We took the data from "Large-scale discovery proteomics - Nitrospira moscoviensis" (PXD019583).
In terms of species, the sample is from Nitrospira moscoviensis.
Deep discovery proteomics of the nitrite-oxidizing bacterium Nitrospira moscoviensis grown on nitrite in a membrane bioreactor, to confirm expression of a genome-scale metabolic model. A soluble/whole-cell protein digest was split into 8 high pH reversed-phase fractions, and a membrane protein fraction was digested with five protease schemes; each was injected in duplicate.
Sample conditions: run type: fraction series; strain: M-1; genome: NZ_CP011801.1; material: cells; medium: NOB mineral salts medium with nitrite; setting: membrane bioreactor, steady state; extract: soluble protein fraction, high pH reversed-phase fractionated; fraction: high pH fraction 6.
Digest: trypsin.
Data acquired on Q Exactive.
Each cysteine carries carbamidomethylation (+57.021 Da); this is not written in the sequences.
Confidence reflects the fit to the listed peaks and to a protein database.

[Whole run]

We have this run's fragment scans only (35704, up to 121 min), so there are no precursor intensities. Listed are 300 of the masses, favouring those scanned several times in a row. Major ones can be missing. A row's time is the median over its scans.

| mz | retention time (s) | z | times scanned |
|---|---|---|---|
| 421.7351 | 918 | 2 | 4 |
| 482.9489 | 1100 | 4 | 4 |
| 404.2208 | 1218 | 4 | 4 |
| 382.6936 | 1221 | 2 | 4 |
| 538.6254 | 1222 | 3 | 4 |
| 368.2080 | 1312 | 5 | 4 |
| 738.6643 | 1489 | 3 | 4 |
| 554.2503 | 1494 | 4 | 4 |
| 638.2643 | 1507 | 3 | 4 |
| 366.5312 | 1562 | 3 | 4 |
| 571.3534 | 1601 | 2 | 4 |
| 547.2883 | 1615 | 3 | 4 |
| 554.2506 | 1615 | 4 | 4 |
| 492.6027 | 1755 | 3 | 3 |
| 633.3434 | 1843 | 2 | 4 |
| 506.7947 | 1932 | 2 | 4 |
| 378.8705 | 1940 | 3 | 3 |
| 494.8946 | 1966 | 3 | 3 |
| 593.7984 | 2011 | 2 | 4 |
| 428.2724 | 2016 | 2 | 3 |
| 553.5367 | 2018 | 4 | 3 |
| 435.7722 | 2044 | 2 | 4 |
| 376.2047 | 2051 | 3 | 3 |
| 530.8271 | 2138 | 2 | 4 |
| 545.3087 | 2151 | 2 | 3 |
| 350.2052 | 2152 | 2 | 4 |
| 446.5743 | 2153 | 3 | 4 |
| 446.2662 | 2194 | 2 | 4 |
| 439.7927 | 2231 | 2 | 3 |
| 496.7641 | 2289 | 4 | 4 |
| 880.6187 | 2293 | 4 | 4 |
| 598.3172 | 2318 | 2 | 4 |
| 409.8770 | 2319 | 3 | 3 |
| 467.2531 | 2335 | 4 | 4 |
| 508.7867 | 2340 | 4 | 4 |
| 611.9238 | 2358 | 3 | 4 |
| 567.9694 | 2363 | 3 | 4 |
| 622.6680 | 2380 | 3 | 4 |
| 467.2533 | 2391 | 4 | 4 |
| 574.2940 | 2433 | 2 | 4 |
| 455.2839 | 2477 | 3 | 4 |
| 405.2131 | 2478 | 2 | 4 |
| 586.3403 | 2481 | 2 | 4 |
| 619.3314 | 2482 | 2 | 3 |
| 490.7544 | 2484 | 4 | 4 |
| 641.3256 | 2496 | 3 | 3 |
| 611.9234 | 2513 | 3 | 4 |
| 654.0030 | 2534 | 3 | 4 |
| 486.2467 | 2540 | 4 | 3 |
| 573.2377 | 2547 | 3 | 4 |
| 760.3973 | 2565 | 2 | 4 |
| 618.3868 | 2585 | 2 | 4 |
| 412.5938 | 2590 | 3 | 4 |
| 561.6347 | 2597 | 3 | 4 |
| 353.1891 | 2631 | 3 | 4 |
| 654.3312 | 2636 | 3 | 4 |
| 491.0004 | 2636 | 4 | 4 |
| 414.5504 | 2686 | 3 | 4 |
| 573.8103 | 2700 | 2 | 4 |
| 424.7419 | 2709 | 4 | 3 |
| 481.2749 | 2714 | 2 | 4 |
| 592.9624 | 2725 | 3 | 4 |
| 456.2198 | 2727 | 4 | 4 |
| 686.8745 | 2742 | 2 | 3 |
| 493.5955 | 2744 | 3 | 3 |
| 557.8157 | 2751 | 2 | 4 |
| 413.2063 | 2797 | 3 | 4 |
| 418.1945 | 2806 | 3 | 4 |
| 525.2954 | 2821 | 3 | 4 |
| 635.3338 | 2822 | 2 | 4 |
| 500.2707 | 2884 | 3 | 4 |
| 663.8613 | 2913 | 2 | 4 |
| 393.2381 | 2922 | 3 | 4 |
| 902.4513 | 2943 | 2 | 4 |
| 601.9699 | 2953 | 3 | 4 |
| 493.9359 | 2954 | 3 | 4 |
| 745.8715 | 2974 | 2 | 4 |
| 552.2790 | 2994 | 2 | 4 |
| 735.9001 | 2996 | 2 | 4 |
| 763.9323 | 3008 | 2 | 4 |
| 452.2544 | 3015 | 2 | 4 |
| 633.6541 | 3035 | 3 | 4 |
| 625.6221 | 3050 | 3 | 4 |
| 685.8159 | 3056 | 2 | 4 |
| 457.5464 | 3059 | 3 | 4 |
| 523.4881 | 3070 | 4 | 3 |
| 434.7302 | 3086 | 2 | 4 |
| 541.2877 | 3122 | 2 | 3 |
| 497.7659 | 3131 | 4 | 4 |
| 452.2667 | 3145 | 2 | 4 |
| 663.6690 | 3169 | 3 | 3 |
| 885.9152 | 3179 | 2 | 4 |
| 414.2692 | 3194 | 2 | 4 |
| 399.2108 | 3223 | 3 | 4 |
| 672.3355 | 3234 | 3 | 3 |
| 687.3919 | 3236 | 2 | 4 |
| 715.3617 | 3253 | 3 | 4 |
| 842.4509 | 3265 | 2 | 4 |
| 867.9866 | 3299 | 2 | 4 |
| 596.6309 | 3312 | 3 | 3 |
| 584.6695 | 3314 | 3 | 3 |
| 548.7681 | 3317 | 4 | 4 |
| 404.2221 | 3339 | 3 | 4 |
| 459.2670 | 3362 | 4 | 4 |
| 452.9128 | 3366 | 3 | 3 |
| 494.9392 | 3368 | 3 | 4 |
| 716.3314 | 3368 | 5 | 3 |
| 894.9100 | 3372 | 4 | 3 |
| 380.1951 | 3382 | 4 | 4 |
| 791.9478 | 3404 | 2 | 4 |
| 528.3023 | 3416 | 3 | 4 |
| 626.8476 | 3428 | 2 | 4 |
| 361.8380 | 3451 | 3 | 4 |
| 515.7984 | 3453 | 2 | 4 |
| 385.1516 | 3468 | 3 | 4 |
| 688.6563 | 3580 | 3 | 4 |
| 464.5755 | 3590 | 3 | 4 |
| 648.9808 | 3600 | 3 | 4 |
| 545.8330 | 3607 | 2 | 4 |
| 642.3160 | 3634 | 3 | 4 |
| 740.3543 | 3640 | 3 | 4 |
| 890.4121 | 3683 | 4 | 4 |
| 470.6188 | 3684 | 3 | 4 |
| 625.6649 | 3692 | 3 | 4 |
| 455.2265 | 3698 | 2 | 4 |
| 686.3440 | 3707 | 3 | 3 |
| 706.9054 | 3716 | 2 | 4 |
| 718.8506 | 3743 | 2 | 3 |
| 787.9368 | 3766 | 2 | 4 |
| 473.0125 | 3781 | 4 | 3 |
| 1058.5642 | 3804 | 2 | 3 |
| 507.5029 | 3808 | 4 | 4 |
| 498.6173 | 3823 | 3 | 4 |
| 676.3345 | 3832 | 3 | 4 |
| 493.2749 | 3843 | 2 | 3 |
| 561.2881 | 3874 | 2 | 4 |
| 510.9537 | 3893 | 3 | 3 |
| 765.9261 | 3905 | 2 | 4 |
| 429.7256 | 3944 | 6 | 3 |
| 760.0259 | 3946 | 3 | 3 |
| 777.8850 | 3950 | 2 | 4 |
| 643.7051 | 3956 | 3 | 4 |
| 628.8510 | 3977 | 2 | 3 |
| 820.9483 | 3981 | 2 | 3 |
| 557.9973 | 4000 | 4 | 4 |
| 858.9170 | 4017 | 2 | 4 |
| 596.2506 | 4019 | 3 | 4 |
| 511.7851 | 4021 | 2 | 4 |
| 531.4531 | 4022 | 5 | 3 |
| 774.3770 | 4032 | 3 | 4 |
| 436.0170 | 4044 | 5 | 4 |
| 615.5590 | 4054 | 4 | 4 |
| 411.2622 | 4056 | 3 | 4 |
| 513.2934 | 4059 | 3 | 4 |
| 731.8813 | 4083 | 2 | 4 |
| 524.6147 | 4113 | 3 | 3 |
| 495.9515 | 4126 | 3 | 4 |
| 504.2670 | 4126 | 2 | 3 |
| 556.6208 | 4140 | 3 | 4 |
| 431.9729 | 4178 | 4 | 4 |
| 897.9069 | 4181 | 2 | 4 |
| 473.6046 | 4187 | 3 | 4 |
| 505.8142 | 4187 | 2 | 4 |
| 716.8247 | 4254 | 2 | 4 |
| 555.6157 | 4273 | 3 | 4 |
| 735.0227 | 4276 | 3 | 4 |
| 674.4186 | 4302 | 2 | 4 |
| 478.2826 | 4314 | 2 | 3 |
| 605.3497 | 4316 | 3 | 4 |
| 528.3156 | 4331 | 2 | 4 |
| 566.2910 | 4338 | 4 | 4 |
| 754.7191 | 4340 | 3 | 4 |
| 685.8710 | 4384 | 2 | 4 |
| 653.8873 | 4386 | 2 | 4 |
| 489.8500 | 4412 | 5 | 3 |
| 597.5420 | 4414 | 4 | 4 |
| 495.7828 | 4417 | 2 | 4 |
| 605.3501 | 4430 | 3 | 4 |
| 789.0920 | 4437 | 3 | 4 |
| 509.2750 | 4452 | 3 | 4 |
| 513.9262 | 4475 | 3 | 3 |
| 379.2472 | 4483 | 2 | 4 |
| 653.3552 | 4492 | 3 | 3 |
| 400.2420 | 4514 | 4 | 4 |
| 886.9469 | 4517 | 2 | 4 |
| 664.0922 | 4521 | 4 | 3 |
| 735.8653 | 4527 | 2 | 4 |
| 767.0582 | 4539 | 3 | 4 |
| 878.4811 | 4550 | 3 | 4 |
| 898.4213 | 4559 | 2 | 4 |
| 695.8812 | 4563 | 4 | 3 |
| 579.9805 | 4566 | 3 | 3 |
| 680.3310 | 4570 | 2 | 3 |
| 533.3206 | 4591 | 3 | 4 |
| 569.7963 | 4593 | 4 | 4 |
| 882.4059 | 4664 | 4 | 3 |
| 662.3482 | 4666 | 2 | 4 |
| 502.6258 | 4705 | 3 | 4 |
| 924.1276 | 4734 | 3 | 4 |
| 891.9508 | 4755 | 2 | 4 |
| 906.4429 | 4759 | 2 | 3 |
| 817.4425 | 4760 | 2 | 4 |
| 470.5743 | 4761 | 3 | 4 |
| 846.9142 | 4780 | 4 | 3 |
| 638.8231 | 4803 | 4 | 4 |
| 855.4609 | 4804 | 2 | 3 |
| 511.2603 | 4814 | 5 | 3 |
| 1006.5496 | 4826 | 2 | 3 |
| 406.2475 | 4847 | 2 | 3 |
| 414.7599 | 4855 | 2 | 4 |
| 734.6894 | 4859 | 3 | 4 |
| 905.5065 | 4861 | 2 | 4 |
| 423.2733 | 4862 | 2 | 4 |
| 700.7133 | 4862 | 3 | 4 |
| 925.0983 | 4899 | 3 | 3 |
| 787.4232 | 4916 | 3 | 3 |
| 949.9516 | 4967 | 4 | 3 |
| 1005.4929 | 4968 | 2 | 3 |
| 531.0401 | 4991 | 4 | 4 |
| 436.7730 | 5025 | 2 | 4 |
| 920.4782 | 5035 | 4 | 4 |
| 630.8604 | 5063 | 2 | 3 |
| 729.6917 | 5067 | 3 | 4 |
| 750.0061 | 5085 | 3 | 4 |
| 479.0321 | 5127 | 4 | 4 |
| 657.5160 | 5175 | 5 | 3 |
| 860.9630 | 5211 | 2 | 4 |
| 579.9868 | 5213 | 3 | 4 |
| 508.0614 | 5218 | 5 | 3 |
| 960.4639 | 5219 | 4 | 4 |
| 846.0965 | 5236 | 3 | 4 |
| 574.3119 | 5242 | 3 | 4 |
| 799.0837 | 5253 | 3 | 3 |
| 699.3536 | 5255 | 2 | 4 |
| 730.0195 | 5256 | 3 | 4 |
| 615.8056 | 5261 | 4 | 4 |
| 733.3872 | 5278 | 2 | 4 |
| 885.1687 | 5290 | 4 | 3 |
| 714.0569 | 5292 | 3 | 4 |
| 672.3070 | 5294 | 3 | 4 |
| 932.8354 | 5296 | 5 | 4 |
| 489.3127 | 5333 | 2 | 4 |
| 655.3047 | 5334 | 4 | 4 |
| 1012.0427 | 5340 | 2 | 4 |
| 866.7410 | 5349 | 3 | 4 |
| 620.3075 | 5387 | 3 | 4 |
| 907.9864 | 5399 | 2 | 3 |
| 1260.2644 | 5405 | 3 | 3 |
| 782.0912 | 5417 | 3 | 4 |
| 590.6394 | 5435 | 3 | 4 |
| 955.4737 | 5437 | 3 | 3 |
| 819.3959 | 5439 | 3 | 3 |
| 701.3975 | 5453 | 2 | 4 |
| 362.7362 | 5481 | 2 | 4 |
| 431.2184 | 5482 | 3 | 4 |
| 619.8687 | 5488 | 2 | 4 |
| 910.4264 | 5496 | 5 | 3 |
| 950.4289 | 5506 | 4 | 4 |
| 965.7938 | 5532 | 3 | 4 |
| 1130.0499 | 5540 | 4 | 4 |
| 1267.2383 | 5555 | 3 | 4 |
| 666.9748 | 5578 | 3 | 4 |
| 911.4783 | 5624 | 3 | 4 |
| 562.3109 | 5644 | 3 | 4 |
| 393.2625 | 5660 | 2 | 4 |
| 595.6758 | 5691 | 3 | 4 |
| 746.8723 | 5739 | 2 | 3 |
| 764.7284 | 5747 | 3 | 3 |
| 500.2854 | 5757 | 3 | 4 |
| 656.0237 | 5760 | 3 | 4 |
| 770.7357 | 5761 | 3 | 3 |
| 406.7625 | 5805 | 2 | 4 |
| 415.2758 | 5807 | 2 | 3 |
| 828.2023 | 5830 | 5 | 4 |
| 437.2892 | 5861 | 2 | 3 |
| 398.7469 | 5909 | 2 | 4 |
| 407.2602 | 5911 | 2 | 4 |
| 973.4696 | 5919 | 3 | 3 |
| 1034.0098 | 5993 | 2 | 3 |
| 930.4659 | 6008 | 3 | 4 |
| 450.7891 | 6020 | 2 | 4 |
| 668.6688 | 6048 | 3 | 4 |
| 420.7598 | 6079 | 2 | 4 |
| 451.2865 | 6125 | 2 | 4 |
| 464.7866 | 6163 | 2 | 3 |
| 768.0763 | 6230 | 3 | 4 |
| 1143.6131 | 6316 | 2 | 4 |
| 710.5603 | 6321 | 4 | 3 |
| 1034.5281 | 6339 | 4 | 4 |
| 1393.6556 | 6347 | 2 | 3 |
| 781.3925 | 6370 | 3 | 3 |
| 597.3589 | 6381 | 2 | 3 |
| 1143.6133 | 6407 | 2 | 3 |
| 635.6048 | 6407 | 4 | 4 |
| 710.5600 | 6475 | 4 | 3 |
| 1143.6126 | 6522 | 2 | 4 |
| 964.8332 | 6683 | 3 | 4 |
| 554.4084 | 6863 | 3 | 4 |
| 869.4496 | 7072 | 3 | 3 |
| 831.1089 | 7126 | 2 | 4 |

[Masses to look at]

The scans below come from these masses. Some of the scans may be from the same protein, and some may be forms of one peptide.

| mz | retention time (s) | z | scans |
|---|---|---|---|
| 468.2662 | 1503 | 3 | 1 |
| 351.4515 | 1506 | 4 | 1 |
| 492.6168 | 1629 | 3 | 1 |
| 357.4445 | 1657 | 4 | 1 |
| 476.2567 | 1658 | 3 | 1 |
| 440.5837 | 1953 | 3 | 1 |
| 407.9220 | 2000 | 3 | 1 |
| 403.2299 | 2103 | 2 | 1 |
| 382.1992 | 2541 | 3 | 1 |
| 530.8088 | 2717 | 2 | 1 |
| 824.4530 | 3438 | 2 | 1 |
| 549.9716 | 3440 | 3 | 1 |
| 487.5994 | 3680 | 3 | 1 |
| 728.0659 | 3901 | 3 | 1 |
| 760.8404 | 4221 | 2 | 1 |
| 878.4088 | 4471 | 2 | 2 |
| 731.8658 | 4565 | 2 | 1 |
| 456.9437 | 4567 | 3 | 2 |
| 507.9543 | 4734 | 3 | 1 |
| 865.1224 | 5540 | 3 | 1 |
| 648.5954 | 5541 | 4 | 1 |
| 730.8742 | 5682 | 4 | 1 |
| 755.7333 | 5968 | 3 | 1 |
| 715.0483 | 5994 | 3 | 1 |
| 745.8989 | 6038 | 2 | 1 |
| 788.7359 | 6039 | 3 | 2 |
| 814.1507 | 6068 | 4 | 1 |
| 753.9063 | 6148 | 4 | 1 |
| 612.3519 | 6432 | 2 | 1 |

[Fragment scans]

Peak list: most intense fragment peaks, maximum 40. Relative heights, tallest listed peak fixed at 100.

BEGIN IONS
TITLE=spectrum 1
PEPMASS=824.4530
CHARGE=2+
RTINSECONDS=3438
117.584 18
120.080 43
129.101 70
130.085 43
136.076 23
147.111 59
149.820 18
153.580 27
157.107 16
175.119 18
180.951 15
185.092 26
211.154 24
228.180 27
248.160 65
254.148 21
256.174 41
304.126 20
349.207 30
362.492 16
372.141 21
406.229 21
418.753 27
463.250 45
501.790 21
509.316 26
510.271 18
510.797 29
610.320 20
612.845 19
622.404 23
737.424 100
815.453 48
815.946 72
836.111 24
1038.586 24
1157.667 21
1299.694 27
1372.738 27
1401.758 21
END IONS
Possible peptides: {"RVPGVIDVTTFGGTTK": "very strong"}
Source protein: Putative Heavy metal efflux pump, CzcA family, Acriflavine resistance protein B (NITMOv2_2410, A0A0K2GCY9)
Interpreted peaks: 737.424 -> b7; 815.946 -> prec-NH3(2+); 129.101 -> y1-H2O; 248.160 -> y2; 147.111 -> y1; 815.453 -> prec-H2O(2+); 463.250 -> y5; 130.085 -> y1-NH3; 120.080 -> imm. F; 256.174 -> b2; 349.207 -> y3; 510.797 -> b10-H2O(2+); 1299.694 -> b13; 228.180 -> a2; 418.753 -> b8(2+); 509.316 -> b5; 1038.586 -> b10; 622.404 -> b6; 406.229 -> y4; 254.148 -> internal VPG; 610.320 -> y6; 612.845 -> b12-H2O(2+)

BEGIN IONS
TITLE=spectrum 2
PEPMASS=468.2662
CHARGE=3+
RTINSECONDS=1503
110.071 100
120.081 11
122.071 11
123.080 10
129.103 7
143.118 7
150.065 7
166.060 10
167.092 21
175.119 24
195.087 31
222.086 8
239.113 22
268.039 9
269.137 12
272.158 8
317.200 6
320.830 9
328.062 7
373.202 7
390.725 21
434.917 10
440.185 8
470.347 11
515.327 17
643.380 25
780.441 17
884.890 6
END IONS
Possible peptides: {"THGLTIHQQIVR": "strong"}
Source protein: Putative Heavy metal efflux pump, CzcA family, Acriflavine resistance protein B (NITMOv2_2410, A0A0K2GCY9)
Interpreted peaks: 110.071 -> imm. H; 195.087 -> internal HG; 643.380 -> y5; 175.119 -> y1; 239.113 -> b2; 390.725 -> y6(2+); 167.092 -> internal HG-CO; 515.327 -> y4; 780.441 -> y6; 272.158 -> internal GLT

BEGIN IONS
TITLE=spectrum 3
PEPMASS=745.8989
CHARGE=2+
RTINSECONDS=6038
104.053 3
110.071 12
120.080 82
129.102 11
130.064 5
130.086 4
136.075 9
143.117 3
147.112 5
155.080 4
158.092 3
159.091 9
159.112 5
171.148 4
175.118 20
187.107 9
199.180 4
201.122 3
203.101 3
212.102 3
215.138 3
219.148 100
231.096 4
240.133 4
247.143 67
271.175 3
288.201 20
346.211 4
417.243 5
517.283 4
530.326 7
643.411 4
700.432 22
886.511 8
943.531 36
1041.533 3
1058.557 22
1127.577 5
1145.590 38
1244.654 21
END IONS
Possible peptides: {"FVVSN[Deamidated]GWGLLELR": "very strong"}
Source protein: ABC-type transport system, ATPase component (NITMOv2_1175, A0A0K2G9F7)
Interpreted peaks: 219.148 -> a2; 120.080 -> imm. F; 247.143 -> b2; 1145.590 -> y10; 943.531 -> y8; 1058.557 -> y9; 700.432 -> y6; 1244.654 -> y11; 175.118 -> y1; 288.201 -> y2; 187.107 -> internal VS; 159.091 -> imm. W; 886.511 -> y7; 530.326 -> y4; 159.112 -> internal VS-CO; 417.243 -> y3; 1127.577 -> y10-H2O; 346.211 -> b3; 643.411 -> y5; 1041.533 -> y9-NH3; 158.092 -> y1-NH3; 271.175 -> y2-NH3

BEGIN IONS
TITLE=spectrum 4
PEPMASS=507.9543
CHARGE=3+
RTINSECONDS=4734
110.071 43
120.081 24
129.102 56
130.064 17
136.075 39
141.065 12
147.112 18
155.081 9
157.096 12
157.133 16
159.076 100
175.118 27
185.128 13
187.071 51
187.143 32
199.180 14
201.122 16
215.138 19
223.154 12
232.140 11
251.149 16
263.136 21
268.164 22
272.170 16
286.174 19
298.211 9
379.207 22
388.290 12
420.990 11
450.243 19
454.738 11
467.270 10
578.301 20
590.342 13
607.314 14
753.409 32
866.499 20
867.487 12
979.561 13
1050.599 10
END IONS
Possible peptides: {"DAATLALLYSDLKK": "very strong"}
Source protein: NFACT RNA-binding domain-containing protein (NITMOv2_3667, A0A0K2GGU2)
Interpreted peaks: 159.076 -> a2; 129.102 -> y1-H2O; 187.071 -> b2; 136.075 -> imm. Y; 753.409 -> y6; 268.164 -> internal ATL-H2O; 866.499 -> y7; 286.174 -> internal ATL; 147.112 -> y1; 590.342 -> y5; 979.561 -> y8; 388.290 -> y3; 1050.599 -> y9; 298.211 -> internal LAL

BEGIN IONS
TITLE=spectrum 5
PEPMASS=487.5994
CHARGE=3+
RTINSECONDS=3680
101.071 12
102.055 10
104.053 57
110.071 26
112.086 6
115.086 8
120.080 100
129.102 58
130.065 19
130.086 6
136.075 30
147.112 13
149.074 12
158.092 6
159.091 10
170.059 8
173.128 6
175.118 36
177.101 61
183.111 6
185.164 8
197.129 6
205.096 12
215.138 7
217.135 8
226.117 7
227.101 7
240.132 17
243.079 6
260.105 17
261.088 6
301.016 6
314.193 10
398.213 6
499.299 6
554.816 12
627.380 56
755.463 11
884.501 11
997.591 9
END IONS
Possible peptides: {"GFMQLEKPELIR": "strong"}
Source protein: Methyltransferase domain-containing protein (NITMOv2_1702, A0A0K2GBY6)
Interpreted peaks: 120.080 -> imm. F; 177.101 -> a2; 104.053 -> imm. M; 627.380 -> y5; 175.118 -> y1; 260.105 -> internal MQ; 554.816 -> y9-NH3(2+); 205.096 -> b2; 101.071 -> imm. Q; 884.501 -> y7; 755.463 -> y6; 314.193 -> y5(2+); 102.055 -> imm. E; 997.591 -> y8; 227.101 -> internal PE; 499.299 -> y8(2+); 158.092 -> y1-NH3; 112.086 -> imm. R-NH3

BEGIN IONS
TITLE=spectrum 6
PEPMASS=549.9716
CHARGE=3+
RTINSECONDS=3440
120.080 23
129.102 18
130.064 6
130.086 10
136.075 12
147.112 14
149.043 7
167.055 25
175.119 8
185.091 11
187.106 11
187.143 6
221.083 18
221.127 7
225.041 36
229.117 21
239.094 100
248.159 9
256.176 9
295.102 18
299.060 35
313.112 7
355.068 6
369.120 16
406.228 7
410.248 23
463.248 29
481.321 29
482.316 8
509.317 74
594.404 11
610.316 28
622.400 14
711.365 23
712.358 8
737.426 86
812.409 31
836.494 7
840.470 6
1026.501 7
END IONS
Same neutral mass as scan 1, at another charge and at about the same time. Shared peaks include scan 1's b5, b6, b7, y1, y2, y4, y5 and y6.
Possible peptides: {"RVPGVIDVTTFGGTTK": "very strong"}
Source protein: Putative Heavy metal efflux pump, CzcA family, Acriflavine resistance protein B (NITMOv2_2410, A0A0K2GCY9)
Interpreted peaks: 737.426 -> b7; 509.317 -> b5; 812.409 -> y8; 463.248 -> y5; 481.321 -> a5; 610.316 -> y6; 711.365 -> y7; 410.248 -> b4; 120.080 -> b2-NH3(2+); 229.117 -> internal ID; 129.102 -> y1-H2O; 147.112 -> y1; 622.400 -> b6; 594.404 -> a6; 130.086 -> y1-NH3; 256.176 -> b2; 248.159 -> y2; 1026.501 -> y10; 836.494 -> b8; 406.228 -> y4

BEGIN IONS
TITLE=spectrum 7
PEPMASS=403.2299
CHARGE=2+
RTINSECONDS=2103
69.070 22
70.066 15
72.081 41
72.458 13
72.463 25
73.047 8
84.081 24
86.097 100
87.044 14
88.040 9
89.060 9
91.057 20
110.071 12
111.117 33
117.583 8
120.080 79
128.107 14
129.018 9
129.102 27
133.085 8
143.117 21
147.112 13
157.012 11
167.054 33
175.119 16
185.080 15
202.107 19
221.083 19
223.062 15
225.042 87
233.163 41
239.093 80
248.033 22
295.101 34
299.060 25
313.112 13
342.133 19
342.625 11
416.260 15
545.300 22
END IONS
Possible peptides: {"LFEVAAR": "weak", "FIEGLAR": "very weak"}
The fragments do not clearly separate these candidates.
Source protein: HipA-like C-terminal domain-containing protein (NITMOv2_1462, A0A0K2GAI4), if the peptide is right
Interpreted peaks for the first candidate: 86.097 -> imm. L/I; 120.080 -> imm. F; 72.081 -> imm. V; 233.163 -> a2; 545.300 -> y5; 175.119 -> y1; 416.260 -> y4

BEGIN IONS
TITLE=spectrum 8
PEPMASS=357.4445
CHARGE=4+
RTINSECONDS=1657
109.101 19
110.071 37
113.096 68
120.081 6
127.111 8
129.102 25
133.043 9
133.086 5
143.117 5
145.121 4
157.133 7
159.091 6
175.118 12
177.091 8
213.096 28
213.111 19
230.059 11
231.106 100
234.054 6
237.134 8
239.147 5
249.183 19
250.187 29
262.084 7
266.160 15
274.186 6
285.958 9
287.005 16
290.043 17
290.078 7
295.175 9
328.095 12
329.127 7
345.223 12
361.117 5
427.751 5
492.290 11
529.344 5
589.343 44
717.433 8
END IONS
Possible peptides: {"LCEAVHKPFAVR": "very strong"}
Source protein: Uncharacterized protein (NITMOv2_1331, A0A0K2GA57)
Interpreted peaks: 589.343 -> y5; 110.071 -> imm. H; 175.118 -> y1; 345.223 -> y3; 492.290 -> y4; 133.043 -> imm. C(cam); 295.175 -> y5(2+); 717.433 -> y6; 274.186 -> y2; 120.081 -> imm. F; 361.117 -> internal CEA; 427.751 -> y7(2+)

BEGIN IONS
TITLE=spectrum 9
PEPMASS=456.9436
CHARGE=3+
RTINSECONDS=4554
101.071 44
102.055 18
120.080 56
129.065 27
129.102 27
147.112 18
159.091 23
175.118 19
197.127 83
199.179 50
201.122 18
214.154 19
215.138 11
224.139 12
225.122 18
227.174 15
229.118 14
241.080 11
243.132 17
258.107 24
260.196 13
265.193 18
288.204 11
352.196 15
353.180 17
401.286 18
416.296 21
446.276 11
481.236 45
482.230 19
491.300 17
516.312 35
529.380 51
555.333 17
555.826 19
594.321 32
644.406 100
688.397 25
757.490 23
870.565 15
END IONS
Possible peptides: {"QIQELIDLLRK": "very strong"}
Source protein: Biotin carboxyl carrier protein of acetyl-CoA carboxylase (accB, A0A0K2GC14)
Interpreted peaks: 644.406 -> y5; 529.380 -> y4; 199.179 -> internal LI-CO; 481.236 -> b4-H2O; 101.071 -> a1; 594.321 -> b5-H2O; 129.102 -> y1-H2O; 258.107 -> internal QE; 757.490 -> y6; 416.296 -> y3; 555.826 -> y9-NH3(2+); 214.154 -> a2; 102.055 -> imm. E; 147.112 -> y1; 265.193 -> y4(2+); 201.122 -> internal ID-CO; 225.122 -> b2-NH3; 555.333 -> y9-H2O(2+); 243.132 -> internal EL; 353.180 -> b3-NH3; 227.174 -> internal LI; 352.196 -> b3-H2O; 229.118 -> internal ID; 224.139 -> b2-H2O; 215.138 -> internal EL-CO

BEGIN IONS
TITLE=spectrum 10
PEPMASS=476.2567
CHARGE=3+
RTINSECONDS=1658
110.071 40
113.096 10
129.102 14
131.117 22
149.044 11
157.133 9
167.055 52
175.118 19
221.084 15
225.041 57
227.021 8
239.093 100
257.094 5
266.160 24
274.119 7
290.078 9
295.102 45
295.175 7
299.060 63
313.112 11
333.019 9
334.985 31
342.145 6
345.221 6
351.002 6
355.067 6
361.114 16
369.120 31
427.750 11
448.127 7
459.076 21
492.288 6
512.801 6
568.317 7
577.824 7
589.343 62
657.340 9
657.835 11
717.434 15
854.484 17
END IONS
The same neutral mass as scan 8, in a different charge state and at about the same time. The peaks in common include that scan's y1, y3, y4, y5, y5(2+), y6 and y7(2+).
Possible peptides: {"LCEAVHKPFAVR": "very strong"}
Source protein: Uncharacterized protein (NITMOv2_1331, A0A0K2GA57)
Interpreted peaks: 589.343 -> y5; 110.071 -> imm. H; 175.118 -> y1; 854.484 -> y7; 361.114 -> internal CEA; 717.434 -> y6; 427.750 -> y7(2+); 657.340 -> y11(2+); 295.175 -> y5(2+); 568.317 -> y10-H2O(2+); 274.119 -> b2; 512.801 -> y9(2+); 492.288 -> y4; 345.221 -> y3

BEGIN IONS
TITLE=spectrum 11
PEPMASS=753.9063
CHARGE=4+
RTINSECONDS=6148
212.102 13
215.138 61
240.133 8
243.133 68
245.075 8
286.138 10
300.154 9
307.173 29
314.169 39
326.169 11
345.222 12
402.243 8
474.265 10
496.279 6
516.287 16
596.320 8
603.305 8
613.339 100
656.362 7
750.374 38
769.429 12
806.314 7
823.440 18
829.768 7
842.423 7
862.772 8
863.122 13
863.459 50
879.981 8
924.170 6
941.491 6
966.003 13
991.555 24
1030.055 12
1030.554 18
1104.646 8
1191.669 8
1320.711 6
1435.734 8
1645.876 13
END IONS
Possible peptides: {"LEAIVGELEKGDLPLDESLKIFEEGIR": "very strong"}
Source protein: Exodeoxyribonuclease 7 small subunit (xseB, A0A0K2GIV3)
Interpreted peaks: 243.133 -> b2; 215.138 -> a2; 863.459 -> y7; 314.169 -> b3; 750.374 -> y6; 991.555 -> y8; 823.440 -> y14(2+); 1030.554 -> y18(2+) isotope; 1645.876 -> y14; 966.003 -> y17(2+); 1030.055 -> y18(2+); 345.222 -> y3; 326.169 -> internal DLP; 474.265 -> y4; 286.138 -> internal VGE; 300.154 -> internal GEL; 1191.669 -> y10; 603.305 -> y5; 1104.646 -> y9; 245.075 -> internal DE; 1435.734 -> y12; 879.981 -> y15(2+); 829.768 -> y22(3+); 1320.711 -> y11; 496.279 -> y8(2+); 924.170 -> y25(3+)

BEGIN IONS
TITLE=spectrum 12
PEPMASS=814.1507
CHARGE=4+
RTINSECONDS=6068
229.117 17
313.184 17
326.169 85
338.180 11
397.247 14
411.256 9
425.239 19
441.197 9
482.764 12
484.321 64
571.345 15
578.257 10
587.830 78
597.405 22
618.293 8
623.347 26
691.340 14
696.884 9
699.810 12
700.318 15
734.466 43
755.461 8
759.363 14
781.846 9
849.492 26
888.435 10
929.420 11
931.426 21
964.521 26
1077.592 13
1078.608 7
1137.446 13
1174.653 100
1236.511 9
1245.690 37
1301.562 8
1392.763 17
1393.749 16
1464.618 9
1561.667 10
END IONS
Possible peptides: {"IPDLVAYQHTEDEYWFAPLDDHLPLVR via the M+1 peak": "strong", "IPDLVAYQ[Deamidated]HTEDEYWFAPLDDHLPLVR": "very weak"}
The extra dalton could be deamidation or an isotope peak.
Source protein: Uncharacterized protein (NITMOv2_1331, A0A0K2GA57)
Interpreted peaks for the first candidate: 1174.653 -> y10; 326.169 -> b3; 587.830 -> y10(2+); 484.321 -> y4; 734.466 -> y6; 1245.690 -> y11; 623.347 -> y11(2+); 849.492 -> y7; 964.521 -> y8; 597.405 -> y5; 425.239 -> internal PDLV; 229.117 -> internal DL; 1392.763 -> y12; 691.340 -> internal PLDDHL; 1077.592 -> y9; 482.764 -> y8(2+); 578.257 -> internal PLDDH; 441.197 -> internal PLDD; 696.884 -> y12(2+)

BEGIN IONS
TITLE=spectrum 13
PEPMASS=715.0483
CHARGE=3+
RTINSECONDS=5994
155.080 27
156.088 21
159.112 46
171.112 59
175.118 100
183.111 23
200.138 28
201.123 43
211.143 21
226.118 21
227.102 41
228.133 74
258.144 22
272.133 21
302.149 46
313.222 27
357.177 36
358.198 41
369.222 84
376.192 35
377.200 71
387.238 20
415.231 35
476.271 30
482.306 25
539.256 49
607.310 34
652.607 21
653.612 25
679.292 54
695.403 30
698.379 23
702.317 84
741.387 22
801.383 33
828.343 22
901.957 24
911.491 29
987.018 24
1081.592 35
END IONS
Possible peptides: {"GLGLINRLEDIENVMVTEK": "strong"}
Source protein: Putative Heavy metal efflux pump, CzcA family, Acriflavine resistance protein B (NITMOv2_2410, A0A0K2GCY9)
Interpreted peaks: 228.133 -> b3; 377.200 -> y3; 171.112 -> b2; 357.177 -> internal IEN; 1081.592 -> b10; 607.310 -> y5; 476.271 -> y4; 200.138 -> a3; 987.018 -> y17(2+); 901.957 -> y15(2+); 258.144 -> y2-H2O

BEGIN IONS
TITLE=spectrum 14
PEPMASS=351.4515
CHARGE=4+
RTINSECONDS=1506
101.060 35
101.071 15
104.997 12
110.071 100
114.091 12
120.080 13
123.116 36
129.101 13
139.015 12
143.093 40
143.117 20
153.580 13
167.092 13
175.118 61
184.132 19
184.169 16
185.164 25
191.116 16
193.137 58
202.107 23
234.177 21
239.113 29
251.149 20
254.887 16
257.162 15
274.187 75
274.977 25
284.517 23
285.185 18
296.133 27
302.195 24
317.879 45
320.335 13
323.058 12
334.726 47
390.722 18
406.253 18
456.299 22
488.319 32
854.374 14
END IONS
The same neutral mass as scan 2, at another charge and at about the same time. Recurring here: scan 2's b2, y1 and y6(2+).
Possible peptides: {"THGLTIHQQIVR": "strong"}
Source protein: Putative Heavy metal efflux pump, CzcA family, Acriflavine resistance protein B (NITMOv2_2410, A0A0K2GCY9)
Interpreted peaks: 110.071 -> imm. H; 274.187 -> y2; 175.118 -> y1; 239.113 -> b2; 296.133 -> b3; 390.722 -> y6(2+); 257.162 -> y2-NH3; 101.071 -> imm. Q

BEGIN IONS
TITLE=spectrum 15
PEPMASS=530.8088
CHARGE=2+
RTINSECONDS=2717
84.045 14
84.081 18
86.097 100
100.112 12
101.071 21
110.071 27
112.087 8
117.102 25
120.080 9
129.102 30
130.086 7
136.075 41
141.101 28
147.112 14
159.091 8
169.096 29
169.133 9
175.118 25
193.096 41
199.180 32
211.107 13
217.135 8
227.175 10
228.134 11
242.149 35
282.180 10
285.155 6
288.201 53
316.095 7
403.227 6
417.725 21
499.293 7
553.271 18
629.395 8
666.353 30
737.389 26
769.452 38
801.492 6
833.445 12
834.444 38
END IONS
Possible peptides: {"ILPALYSQR": "very strong"}
Source protein: Methyltransferase domain-containing protein (NITMOv2_1702, A0A0K2GBY6)
Interpreted peaks: 86.097 -> imm. L/I; 136.075 -> imm. Y; 834.444 -> y7; 199.180 -> a2; 666.353 -> y5; 737.389 -> y6; 175.118 -> y1; 101.071 -> imm. Q; 417.725 -> y7(2+); 553.271 -> y4; 84.045 -> imm. Q-NH3; 227.175 -> b2; 282.180 -> internal LPA; 112.087 -> imm. R-NH3

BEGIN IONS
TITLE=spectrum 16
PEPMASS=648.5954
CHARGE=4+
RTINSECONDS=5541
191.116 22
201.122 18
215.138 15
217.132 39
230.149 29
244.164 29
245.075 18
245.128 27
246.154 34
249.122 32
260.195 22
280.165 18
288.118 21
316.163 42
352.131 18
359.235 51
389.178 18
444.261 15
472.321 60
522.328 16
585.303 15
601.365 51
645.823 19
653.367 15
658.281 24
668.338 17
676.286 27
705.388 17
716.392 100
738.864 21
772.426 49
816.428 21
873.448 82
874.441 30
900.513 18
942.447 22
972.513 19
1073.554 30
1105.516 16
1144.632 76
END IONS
Possible peptides: {"VKGLDAGADDYLTKPFAIDELLAR": "strong"}
Source protein: DNA-binding response regulator in two-component regulatory system with CusS (cusR, A0A0K2G6T7)
Interpreted peaks: 716.392 -> y6; 873.448 -> b17-NH3(2+); 1144.632 -> y10; 472.321 -> y4; 359.235 -> y3; 601.365 -> y5; 316.163 -> internal PFA; 217.132 -> internal PF-CO; 246.154 -> y2; 230.149 -> internal TK; 245.128 -> internal PF; 942.447 -> b10; 245.075 -> internal DE; 900.513 -> y8; 1105.516 -> b11; 444.261 -> internal KPFA; 215.138 -> internal LT
Likely also present: TGEPFGSPVTVGYMYVLK, 3+, precursor 648.99. Ions: 260.195 -> y2; 288.118 -> b3; 522.328 -> y4; 653.367 -> y5; 816.428 -> y6; 972.513 -> y8

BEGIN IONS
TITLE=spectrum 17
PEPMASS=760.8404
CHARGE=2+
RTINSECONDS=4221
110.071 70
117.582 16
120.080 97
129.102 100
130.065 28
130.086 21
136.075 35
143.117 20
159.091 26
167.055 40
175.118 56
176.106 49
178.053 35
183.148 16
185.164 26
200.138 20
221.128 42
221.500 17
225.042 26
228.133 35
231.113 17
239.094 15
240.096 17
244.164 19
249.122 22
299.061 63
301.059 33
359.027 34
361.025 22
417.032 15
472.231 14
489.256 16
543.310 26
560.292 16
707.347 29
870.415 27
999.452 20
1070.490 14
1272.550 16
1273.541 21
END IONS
Possible peptides: {"FTSDAEYFAWQR": "very strong"}
Source protein: Methyltransferase domain-containing protein (NITMOv2_1702, A0A0K2GBY6)
Interpreted peaks: 120.080 -> imm. F; 175.118 -> y1; 221.128 -> a2; 136.075 -> imm. Y; 707.347 -> y5; 870.415 -> y6; 159.091 -> imm. W; 249.122 -> b2; 999.452 -> y7; 231.113 -> b2-H2O; 560.292 -> y4; 489.256 -> y3; 1272.550 -> y10; 1070.490 -> y8; 472.231 -> y3-NH3

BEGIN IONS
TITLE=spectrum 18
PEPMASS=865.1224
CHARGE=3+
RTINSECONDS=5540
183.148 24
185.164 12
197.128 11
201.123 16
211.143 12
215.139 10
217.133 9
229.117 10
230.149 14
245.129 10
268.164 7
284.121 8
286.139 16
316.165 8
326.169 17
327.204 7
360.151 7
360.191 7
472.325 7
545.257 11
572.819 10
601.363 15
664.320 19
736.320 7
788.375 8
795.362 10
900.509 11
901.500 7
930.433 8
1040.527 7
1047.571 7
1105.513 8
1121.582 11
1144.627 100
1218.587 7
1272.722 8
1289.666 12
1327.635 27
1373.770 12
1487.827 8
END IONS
Possible peptides: {"VKGLDAGADDYLTKPFAIDELLAR via the M+2 peak": "strong"}
Source protein: DNA-binding response regulator in two-component regulatory system with CusS (cusR, A0A0K2G6T7)
Interpreted peaks: 1144.627 -> y10; 286.139 -> internal GLD; 601.363 -> y5; 1373.770 -> y12; 211.143 -> b2-NH3; 900.509 -> y8; 572.819 -> y10(2+); 1105.513 -> b11; 316.165 -> internal PFA; 1272.722 -> y11; 472.325 -> y4; 1047.571 -> y9; 1218.587 -> b12; 268.164 -> b3-NH3

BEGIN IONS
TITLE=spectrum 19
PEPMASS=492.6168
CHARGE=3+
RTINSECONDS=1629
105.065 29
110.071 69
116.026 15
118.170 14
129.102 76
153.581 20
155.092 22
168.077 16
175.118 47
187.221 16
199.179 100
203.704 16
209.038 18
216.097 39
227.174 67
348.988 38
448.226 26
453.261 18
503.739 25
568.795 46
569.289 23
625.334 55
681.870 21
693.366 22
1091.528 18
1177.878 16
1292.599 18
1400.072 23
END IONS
Possible peptides: {"ILIIQGHPDASRR": "strong"}
Source protein: Putative NAD(P)H dehydrogenase (Quinone) (NITMOv2_3927, A0A0K2GI69)
Interpreted peaks: 199.179 -> a2; 110.071 -> imm. H; 227.174 -> b2; 625.334 -> y11(2+); 175.118 -> y1; 568.795 -> y10(2+); 448.226 -> y8(2+); 503.739 -> y9-NH3(2+)

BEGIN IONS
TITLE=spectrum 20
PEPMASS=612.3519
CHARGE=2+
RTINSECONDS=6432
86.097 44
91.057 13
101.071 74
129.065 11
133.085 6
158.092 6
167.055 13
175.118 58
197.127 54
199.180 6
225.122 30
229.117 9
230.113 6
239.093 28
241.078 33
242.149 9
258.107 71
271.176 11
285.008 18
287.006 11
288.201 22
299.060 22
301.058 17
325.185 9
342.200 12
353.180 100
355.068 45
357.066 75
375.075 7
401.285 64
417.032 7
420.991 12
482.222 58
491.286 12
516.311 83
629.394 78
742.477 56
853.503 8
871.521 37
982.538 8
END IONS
Possible peptides: {"[Gln->pyro-Glu]-QIQELIDLLR": "very strong"}
Source protein: Biotin carboxyl carrier protein of acetyl-CoA carboxylase (accB, A0A0K2GC14)
Interpreted peaks: 353.180 -> b3; 516.311 -> y4; 629.394 -> y5; 101.071 -> imm. Q; 258.107 -> internal QE; 401.285 -> y3; 482.222 -> b4; 175.118 -> y1; 742.477 -> y6; 197.127 -> a2; 86.097 -> imm. L/I; 871.521 -> y7; 225.122 -> b2; 288.201 -> y2; 491.286 -> y8-H2O(2+); 342.200 -> internal LID; 271.176 -> y2-NH3; 242.149 -> internal IQ; 325.185 -> a3; 229.117 -> internal ID; 853.503 -> y7-H2O; 158.092 -> y1-NH3; 230.113 -> internal QE-CO

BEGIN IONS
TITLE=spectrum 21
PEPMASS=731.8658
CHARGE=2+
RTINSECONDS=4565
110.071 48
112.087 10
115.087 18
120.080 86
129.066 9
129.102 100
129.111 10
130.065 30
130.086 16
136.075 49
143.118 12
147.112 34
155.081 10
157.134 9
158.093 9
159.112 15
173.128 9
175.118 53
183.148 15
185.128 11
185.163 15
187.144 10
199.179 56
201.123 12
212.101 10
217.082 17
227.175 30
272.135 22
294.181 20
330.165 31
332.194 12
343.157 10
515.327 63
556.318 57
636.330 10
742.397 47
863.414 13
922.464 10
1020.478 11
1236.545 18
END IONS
Possible peptides: {"LLTDYDWPGNIR": "strong"}
Source protein: Acetoacetate metabolism regulatory protein AtoC (atoC, A0A0K2GCK2)
Interpreted peaks: 556.318 -> y5; 199.179 -> a2; 175.118 -> y1; 136.075 -> imm. Y; 742.397 -> y6; 330.165 -> internal LTD; 227.175 -> b2; 1020.478 -> y8; 112.087 -> imm. R-NH3; 158.093 -> y1-NH3

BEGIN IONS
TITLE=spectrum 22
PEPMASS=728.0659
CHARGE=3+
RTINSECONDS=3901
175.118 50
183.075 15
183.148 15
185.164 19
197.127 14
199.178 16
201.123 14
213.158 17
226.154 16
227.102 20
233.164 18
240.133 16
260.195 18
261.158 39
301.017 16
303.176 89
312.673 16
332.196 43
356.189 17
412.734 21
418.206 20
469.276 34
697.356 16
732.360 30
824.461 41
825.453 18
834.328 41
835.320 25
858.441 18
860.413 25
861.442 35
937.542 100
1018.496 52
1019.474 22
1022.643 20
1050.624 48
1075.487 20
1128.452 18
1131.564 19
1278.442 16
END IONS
Possible peptides: {"ERVQTPILILSAQSQVDQR via the M+1 peak": "very strong"}
Source protein: DNA-binding response regulator in two-component regulatory system with CusS (cusR, A0A0K2G6T7)
Interpreted peaks: 937.542 -> b8; 303.176 -> y2; 1018.496 -> y9; 175.118 -> y1; 1050.624 -> b9; 824.461 -> b7; 469.276 -> b8(2+); 732.360 -> y6; 860.413 -> y7; 412.734 -> b7(2+); 418.206 -> y3; 1131.564 -> y10; 356.189 -> b6(2+); 201.123 -> internal LS

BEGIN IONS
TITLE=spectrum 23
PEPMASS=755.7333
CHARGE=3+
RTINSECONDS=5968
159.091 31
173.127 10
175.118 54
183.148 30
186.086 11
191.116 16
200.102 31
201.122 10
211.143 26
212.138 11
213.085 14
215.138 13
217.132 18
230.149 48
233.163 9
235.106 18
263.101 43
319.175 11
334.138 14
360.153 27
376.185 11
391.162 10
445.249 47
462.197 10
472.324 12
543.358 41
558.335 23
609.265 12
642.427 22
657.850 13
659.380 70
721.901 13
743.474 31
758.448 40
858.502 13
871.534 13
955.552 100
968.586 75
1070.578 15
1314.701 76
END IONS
Possible peptides: {"AGAFDFITKPFDPDTVAVVVR": "very strong"}
Source protein: Acetoacetate metabolism regulatory protein AtoC (atoC, A0A0K2GCK2)
Interpreted peaks: 955.552 -> y9; 1314.701 -> y12; 175.118 -> y1; 230.149 -> internal TK; 263.101 -> internal FD; 543.358 -> y5; 200.102 -> b3; 743.474 -> y7; 360.153 -> internal PFD; 642.427 -> y6; 235.106 -> internal FD-CO; 1070.578 -> y10; 213.085 -> internal DP; 334.138 -> internal AFD; 215.138 -> internal IT; 858.502 -> y8; 657.850 -> y12(2+); 721.901 -> y13(2+); 472.324 -> y4; 609.265 -> b6; 376.185 -> internal DFI; 212.138 -> internal TK-H2O; 201.122 -> internal TV; 462.197 -> b5; 173.127 -> internal TV-CO; 391.162 -> internal GAFD

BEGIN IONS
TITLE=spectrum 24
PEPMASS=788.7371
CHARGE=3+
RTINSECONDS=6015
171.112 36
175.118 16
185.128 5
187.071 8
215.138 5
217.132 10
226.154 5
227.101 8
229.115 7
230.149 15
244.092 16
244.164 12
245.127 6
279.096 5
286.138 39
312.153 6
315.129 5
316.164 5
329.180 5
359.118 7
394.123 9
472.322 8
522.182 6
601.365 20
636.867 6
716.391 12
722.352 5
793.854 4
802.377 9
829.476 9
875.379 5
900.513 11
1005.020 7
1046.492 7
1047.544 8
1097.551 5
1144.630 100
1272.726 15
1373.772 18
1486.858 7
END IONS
Relative to scan 16, this peptide measures about 227.16 Da lighter. The peaks in common include scan 16's y4, y5, y6, y8 and y10.
Possible peptides: {"GLDAGADDYLTKPFAIDELLAR": "very strong"}
Source protein: DNA-binding response regulator in two-component regulatory system with CusS (cusR, A0A0K2G6T7)
Interpreted peaks: 1144.630 -> y10; 286.138 -> b3; 171.112 -> b2; 601.365 -> y5; 1373.772 -> y12; 175.118 -> y1; 244.092 -> internal DAG; 230.149 -> internal TK; 1272.726 -> y11; 716.391 -> y6; 900.513 -> y8; 217.132 -> internal PF-CO; 829.476 -> y7; 394.123 -> internal DDY; 187.071 -> internal DA; 472.322 -> y4; 1486.858 -> y13; 229.115 -> internal LD; 359.118 -> internal GADD; 245.127 -> internal PF; 636.867 -> y11(2+); 316.164 -> internal PFA; 185.128 -> internal AI; 1097.551 -> y20(2+); 215.138 -> internal LT; 279.096 -> internal DY; 315.129 -> internal DAGA; 226.154 -> internal KP

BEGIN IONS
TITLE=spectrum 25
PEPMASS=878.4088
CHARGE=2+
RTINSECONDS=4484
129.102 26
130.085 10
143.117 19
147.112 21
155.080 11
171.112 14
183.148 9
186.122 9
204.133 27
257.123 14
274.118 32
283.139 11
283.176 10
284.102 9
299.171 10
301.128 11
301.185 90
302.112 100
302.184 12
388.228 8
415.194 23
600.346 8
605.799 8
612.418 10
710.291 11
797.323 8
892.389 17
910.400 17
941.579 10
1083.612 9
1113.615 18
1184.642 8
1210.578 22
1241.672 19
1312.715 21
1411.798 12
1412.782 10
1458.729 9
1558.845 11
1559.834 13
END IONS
Possible peptides: not identified
Some peaks fit a peptide that may have been co-isolated: AVQQGPQGPIVFVAGAGDTVEIRPVK, 3+, precursor 878.48. Ions: 147.112 -> y1; 171.112 -> b2; 299.171 -> b3; 612.418 -> y5; 941.579 -> y8; 1312.715 -> y13; 1411.798 -> y14

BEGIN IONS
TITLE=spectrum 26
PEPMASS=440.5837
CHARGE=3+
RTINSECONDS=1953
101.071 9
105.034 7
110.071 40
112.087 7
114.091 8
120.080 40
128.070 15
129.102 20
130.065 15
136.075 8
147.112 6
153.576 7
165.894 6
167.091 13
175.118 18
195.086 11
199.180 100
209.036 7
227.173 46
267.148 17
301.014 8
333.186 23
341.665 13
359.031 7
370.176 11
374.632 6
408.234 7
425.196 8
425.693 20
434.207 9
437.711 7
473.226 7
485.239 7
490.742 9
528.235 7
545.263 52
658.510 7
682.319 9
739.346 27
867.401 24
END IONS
Relative to scan 19, this peptide measures about 156.10 Da lighter. The peaks in common include that scan's b2 and y1. Moved by the same mass, divided by the ion's charge: that scan's y8(2+) to 370.176 (y7(2+) here), y10(2+) to 490.742 (y9(2+) here).
Possible peptides: {"ILIIQGHPDASR": "very strong"}
Source protein: Putative NAD(P)H dehydrogenase (Quinone) (NITMOv2_3927, A0A0K2GI69)
Interpreted peaks: 199.180 -> a2; 545.263 -> y5; 227.173 -> b2; 110.071 -> imm. H; 739.346 -> y7; 867.401 -> y8; 333.186 -> y3; 425.693 -> y8-NH3(2+); 175.118 -> y1; 341.665 -> y6(2+); 167.091 -> internal GH-CO; 370.176 -> y7(2+); 195.086 -> internal GH; 682.319 -> y6; 490.742 -> y9(2+); 434.207 -> y8(2+); 101.071 -> imm. Q; 425.196 -> y8-H2O(2+); 112.087 -> imm. R-NH3; 528.235 -> y5-NH3

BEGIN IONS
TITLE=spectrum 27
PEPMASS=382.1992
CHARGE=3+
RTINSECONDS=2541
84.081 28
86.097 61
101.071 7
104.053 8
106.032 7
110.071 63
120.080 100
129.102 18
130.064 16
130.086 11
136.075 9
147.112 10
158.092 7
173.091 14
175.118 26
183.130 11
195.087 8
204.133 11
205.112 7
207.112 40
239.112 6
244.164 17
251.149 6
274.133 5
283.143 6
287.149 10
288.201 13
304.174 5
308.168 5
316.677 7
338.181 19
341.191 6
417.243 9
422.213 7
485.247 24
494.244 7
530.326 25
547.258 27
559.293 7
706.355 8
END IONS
Possible peptides: {"FRQDLFYR": "very strong"}
Source protein: Acetoacetate metabolism regulatory protein AtoC (atoC, A0A0K2GCK2)
Interpreted peaks: 120.080 -> imm. F; 86.097 -> imm. L/I; 547.258 -> b4; 175.118 -> y1; 485.247 -> y3; 338.181 -> y2; 287.149 -> b2-NH3; 136.075 -> imm. Y; 158.092 -> y1-NH3; 101.071 -> imm. Q; 274.133 -> b4(2+); 304.174 -> b2

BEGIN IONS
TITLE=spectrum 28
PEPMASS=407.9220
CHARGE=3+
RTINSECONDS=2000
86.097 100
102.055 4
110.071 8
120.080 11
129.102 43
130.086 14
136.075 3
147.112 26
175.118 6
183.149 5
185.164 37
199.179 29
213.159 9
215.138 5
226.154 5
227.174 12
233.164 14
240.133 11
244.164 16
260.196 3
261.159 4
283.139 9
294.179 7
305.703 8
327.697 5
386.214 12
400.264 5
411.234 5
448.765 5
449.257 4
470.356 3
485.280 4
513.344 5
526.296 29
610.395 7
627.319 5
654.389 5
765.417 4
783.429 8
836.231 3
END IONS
Possible peptides: {"VLLLEKPGGAPK": "very strong"}
Source protein: Uncharacterized protein (NITMOv2_1331, A0A0K2GA57)
Interpreted peaks: 86.097 -> imm. L/I; 129.102 -> y1-H2O; 185.164 -> a2; 199.179 -> internal LL-CO; 526.296 -> y6; 147.112 -> y1; 244.164 -> y2; 130.086 -> y1-NH3; 227.174 -> internal LL; 213.159 -> b2; 283.139 -> internal PGGA; 783.429 -> y8; 654.389 -> y7; 448.765 -> y9(2+); 327.697 -> y7(2+); 226.154 -> y2-H2O; 102.055 -> imm. E; 765.417 -> y8-H2O

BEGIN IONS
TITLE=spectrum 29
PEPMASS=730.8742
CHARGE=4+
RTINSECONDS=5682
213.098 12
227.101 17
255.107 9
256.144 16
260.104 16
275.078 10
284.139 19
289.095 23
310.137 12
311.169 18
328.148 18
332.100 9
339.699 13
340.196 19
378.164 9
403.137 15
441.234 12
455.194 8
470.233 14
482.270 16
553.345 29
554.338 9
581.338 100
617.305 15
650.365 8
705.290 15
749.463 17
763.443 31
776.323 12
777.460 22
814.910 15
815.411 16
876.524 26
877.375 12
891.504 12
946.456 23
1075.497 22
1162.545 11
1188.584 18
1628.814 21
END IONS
Possible peptides: {"DRPLVPVNCGAIPETLLESELFGHEK": "strong"}
Source protein: Acetoacetate metabolism regulatory protein AtoC (atoC, A0A0K2GCK2)
Interpreted peaks: 581.338 -> b5; 553.345 -> a5; 946.456 -> y8; 289.095 -> internal CGA; 777.460 -> b7; 1075.497 -> y9; 1628.814 -> y14; 328.148 -> internal PET; 311.169 -> internal PVN; 1188.584 -> y10; 749.463 -> a7; 227.101 -> internal PE; 815.411 -> y14(2+) isotope; 482.270 -> b4; 403.137 -> internal NCGA; 814.910 -> y14(2+); 617.305 -> y5; 470.233 -> y4; 339.699 -> b6(2+); 891.504 -> b8; 441.234 -> internal IPET; 310.137 -> internal PET-H2O; 275.078 -> internal NC; 255.107 -> b2-NH3; 332.100 -> internal NCG

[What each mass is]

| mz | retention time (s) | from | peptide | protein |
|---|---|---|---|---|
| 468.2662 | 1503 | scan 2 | THGLTIHQQIVR | Putative Heavy metal efflux pump, CzcA family, Acriflavine resistance protein B (A0A0K2GCY9) |
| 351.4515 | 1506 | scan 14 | THGLTIHQQIVR | Putative Heavy metal efflux pump, CzcA family, Acriflavine resistance protein B (A0A0K2GCY9) |
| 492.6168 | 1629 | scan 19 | ILIIQGHPDASRR | Putative NAD(P)H dehydrogenase (Quinone) (A0A0K2GI69) |
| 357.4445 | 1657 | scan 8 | LCEAVHKPFAVR | Uncharacterized protein (A0A0K2GA57) |
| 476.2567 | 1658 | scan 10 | LCEAVHKPFAVR | Uncharacterized protein (A0A0K2GA57) |
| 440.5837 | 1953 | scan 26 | ILIIQGHPDASR | Putative NAD(P)H dehydrogenase (Quinone) (A0A0K2GI69) |
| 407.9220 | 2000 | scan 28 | VLLLEKPGGAPK | Uncharacterized protein (A0A0K2GA57) |
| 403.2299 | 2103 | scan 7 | LFEVAAR (only a guess) | HipA-like C-terminal domain-containing protein (A0A0K2GAI4), if the peptide is right |
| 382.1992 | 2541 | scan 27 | FRQDLFYR | atoC |
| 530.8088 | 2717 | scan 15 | ILPALYSQR | Methyltransferase domain-containing protein (A0A0K2GBY6) |
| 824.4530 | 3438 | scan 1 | RVPGVIDVTTFGGTTK | Putative Heavy metal efflux pump, CzcA family, Acriflavine resistance protein B (A0A0K2GCY9) |
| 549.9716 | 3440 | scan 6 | RVPGVIDVTTFGGTTK | Putative Heavy metal efflux pump, CzcA family, Acriflavine resistance protein B (A0A0K2GCY9) |
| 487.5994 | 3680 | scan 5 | GFMQLEKPELIR | Methyltransferase domain-containing protein (A0A0K2GBY6) |
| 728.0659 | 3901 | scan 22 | ERVQTPILILSAQSQVDQR via the M+1 peak | cusR |
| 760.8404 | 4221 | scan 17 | FTSDAEYFAWQR | Methyltransferase domain-containing protein (A0A0K2GBY6) |
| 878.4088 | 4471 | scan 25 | no label | - |
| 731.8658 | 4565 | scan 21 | LLTDYDWPGNIR | atoC |
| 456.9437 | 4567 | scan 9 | QIQELIDLLRK | accB |
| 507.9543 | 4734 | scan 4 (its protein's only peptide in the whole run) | DAATLALLYSDLKK | NFACT RNA-binding domain-containing protein (A0A0K2GGU2) (rests on one peptide) |
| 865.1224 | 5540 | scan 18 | VKGLDAGADDYLTKPFAIDELLAR via the M+2 peak | cusR |
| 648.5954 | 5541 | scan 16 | VKGLDAGADDYLTKPFAIDELLAR | cusR |
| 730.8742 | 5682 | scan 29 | DRPLVPVNCGAIPETLLESELFGHEK | atoC |
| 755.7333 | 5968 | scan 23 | AGAFDFITKPFDPDTVAVVVR | atoC |
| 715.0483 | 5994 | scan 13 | GLGLINRLEDIENVMVTEK | Putative Heavy metal efflux pump, CzcA family, Acriflavine resistance protein B (A0A0K2GCY9) |
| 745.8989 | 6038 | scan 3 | FVVSN[Deamidated]GWGLLELR | ABC-type transport system, ATPase component (A0A0K2G9F7) |
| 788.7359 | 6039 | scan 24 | GLDAGADDYLTKPFAIDELLAR | cusR |
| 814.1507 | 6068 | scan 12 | IPDLVAYQHTEDEYWFAPLDDHLPLVR via the M+1 peak | Uncharacterized protein (A0A0K2GA57) |
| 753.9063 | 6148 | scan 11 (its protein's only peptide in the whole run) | LEAIVGELEKGDLPLDESLKIFEEGIR | xseB (rests on one peptide) |
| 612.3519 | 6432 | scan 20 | [Gln->pyro-Glu]-QIQELIDLLR | accB |

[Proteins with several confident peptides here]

- Scans 1, 2, 6, 13 and 14: 3 peptides of Putative Heavy metal efflux pump, CzcA family, Acriflavine resistance protein B (NITMOv2_2410, A0A0K2GCY9). These scans cover residues 166-181, 229-247 and 417-428 of its 1025 residues.
- Scans 5, 15 and 17: 3 peptides of Methyltransferase domain-containing protein (NITMOv2_1702, A0A0K2GBY6). These scans cover residues 22-33, 71-79 and 248-259 of its 393 residues.
- Scans 8, 10, 12 and 28: 3 peptides of Uncharacterized protein (NITMOv2_1331, A0A0K2GA57). These scans cover residues 25-51, 420-431 and 470-481 of its 496 residues.
- Scans 9 and 20: 2 peptides of Biotin carboxyl carrier protein of acetyl-CoA carboxylase (accB, A0A0K2GC14). These scans cover residues 40-50 of its 189 residues.
- Scans 16, 18, 22 and 24: 3 peptides of DNA-binding response regulator in two-component regulatory system with CusS (cusR, A0A0K2G6T7). These scans cover residues 69-111 of its 223 residues.
- Scans 19 and 26: 2 peptides of Putative NAD(P)H dehydrogenase (Quinone) (NITMOv2_3927, A0A0K2GI69). These scans cover residues 5-17 of its 193 residues.
- Scans 21, 23, 27 and 29: 4 peptides of Acetoacetate metabolism regulatory protein AtoC (atoC, A0A0K2GCK2). These scans cover residues 96-116, 193-218, 297-304 and 351-362 of its 470 residues.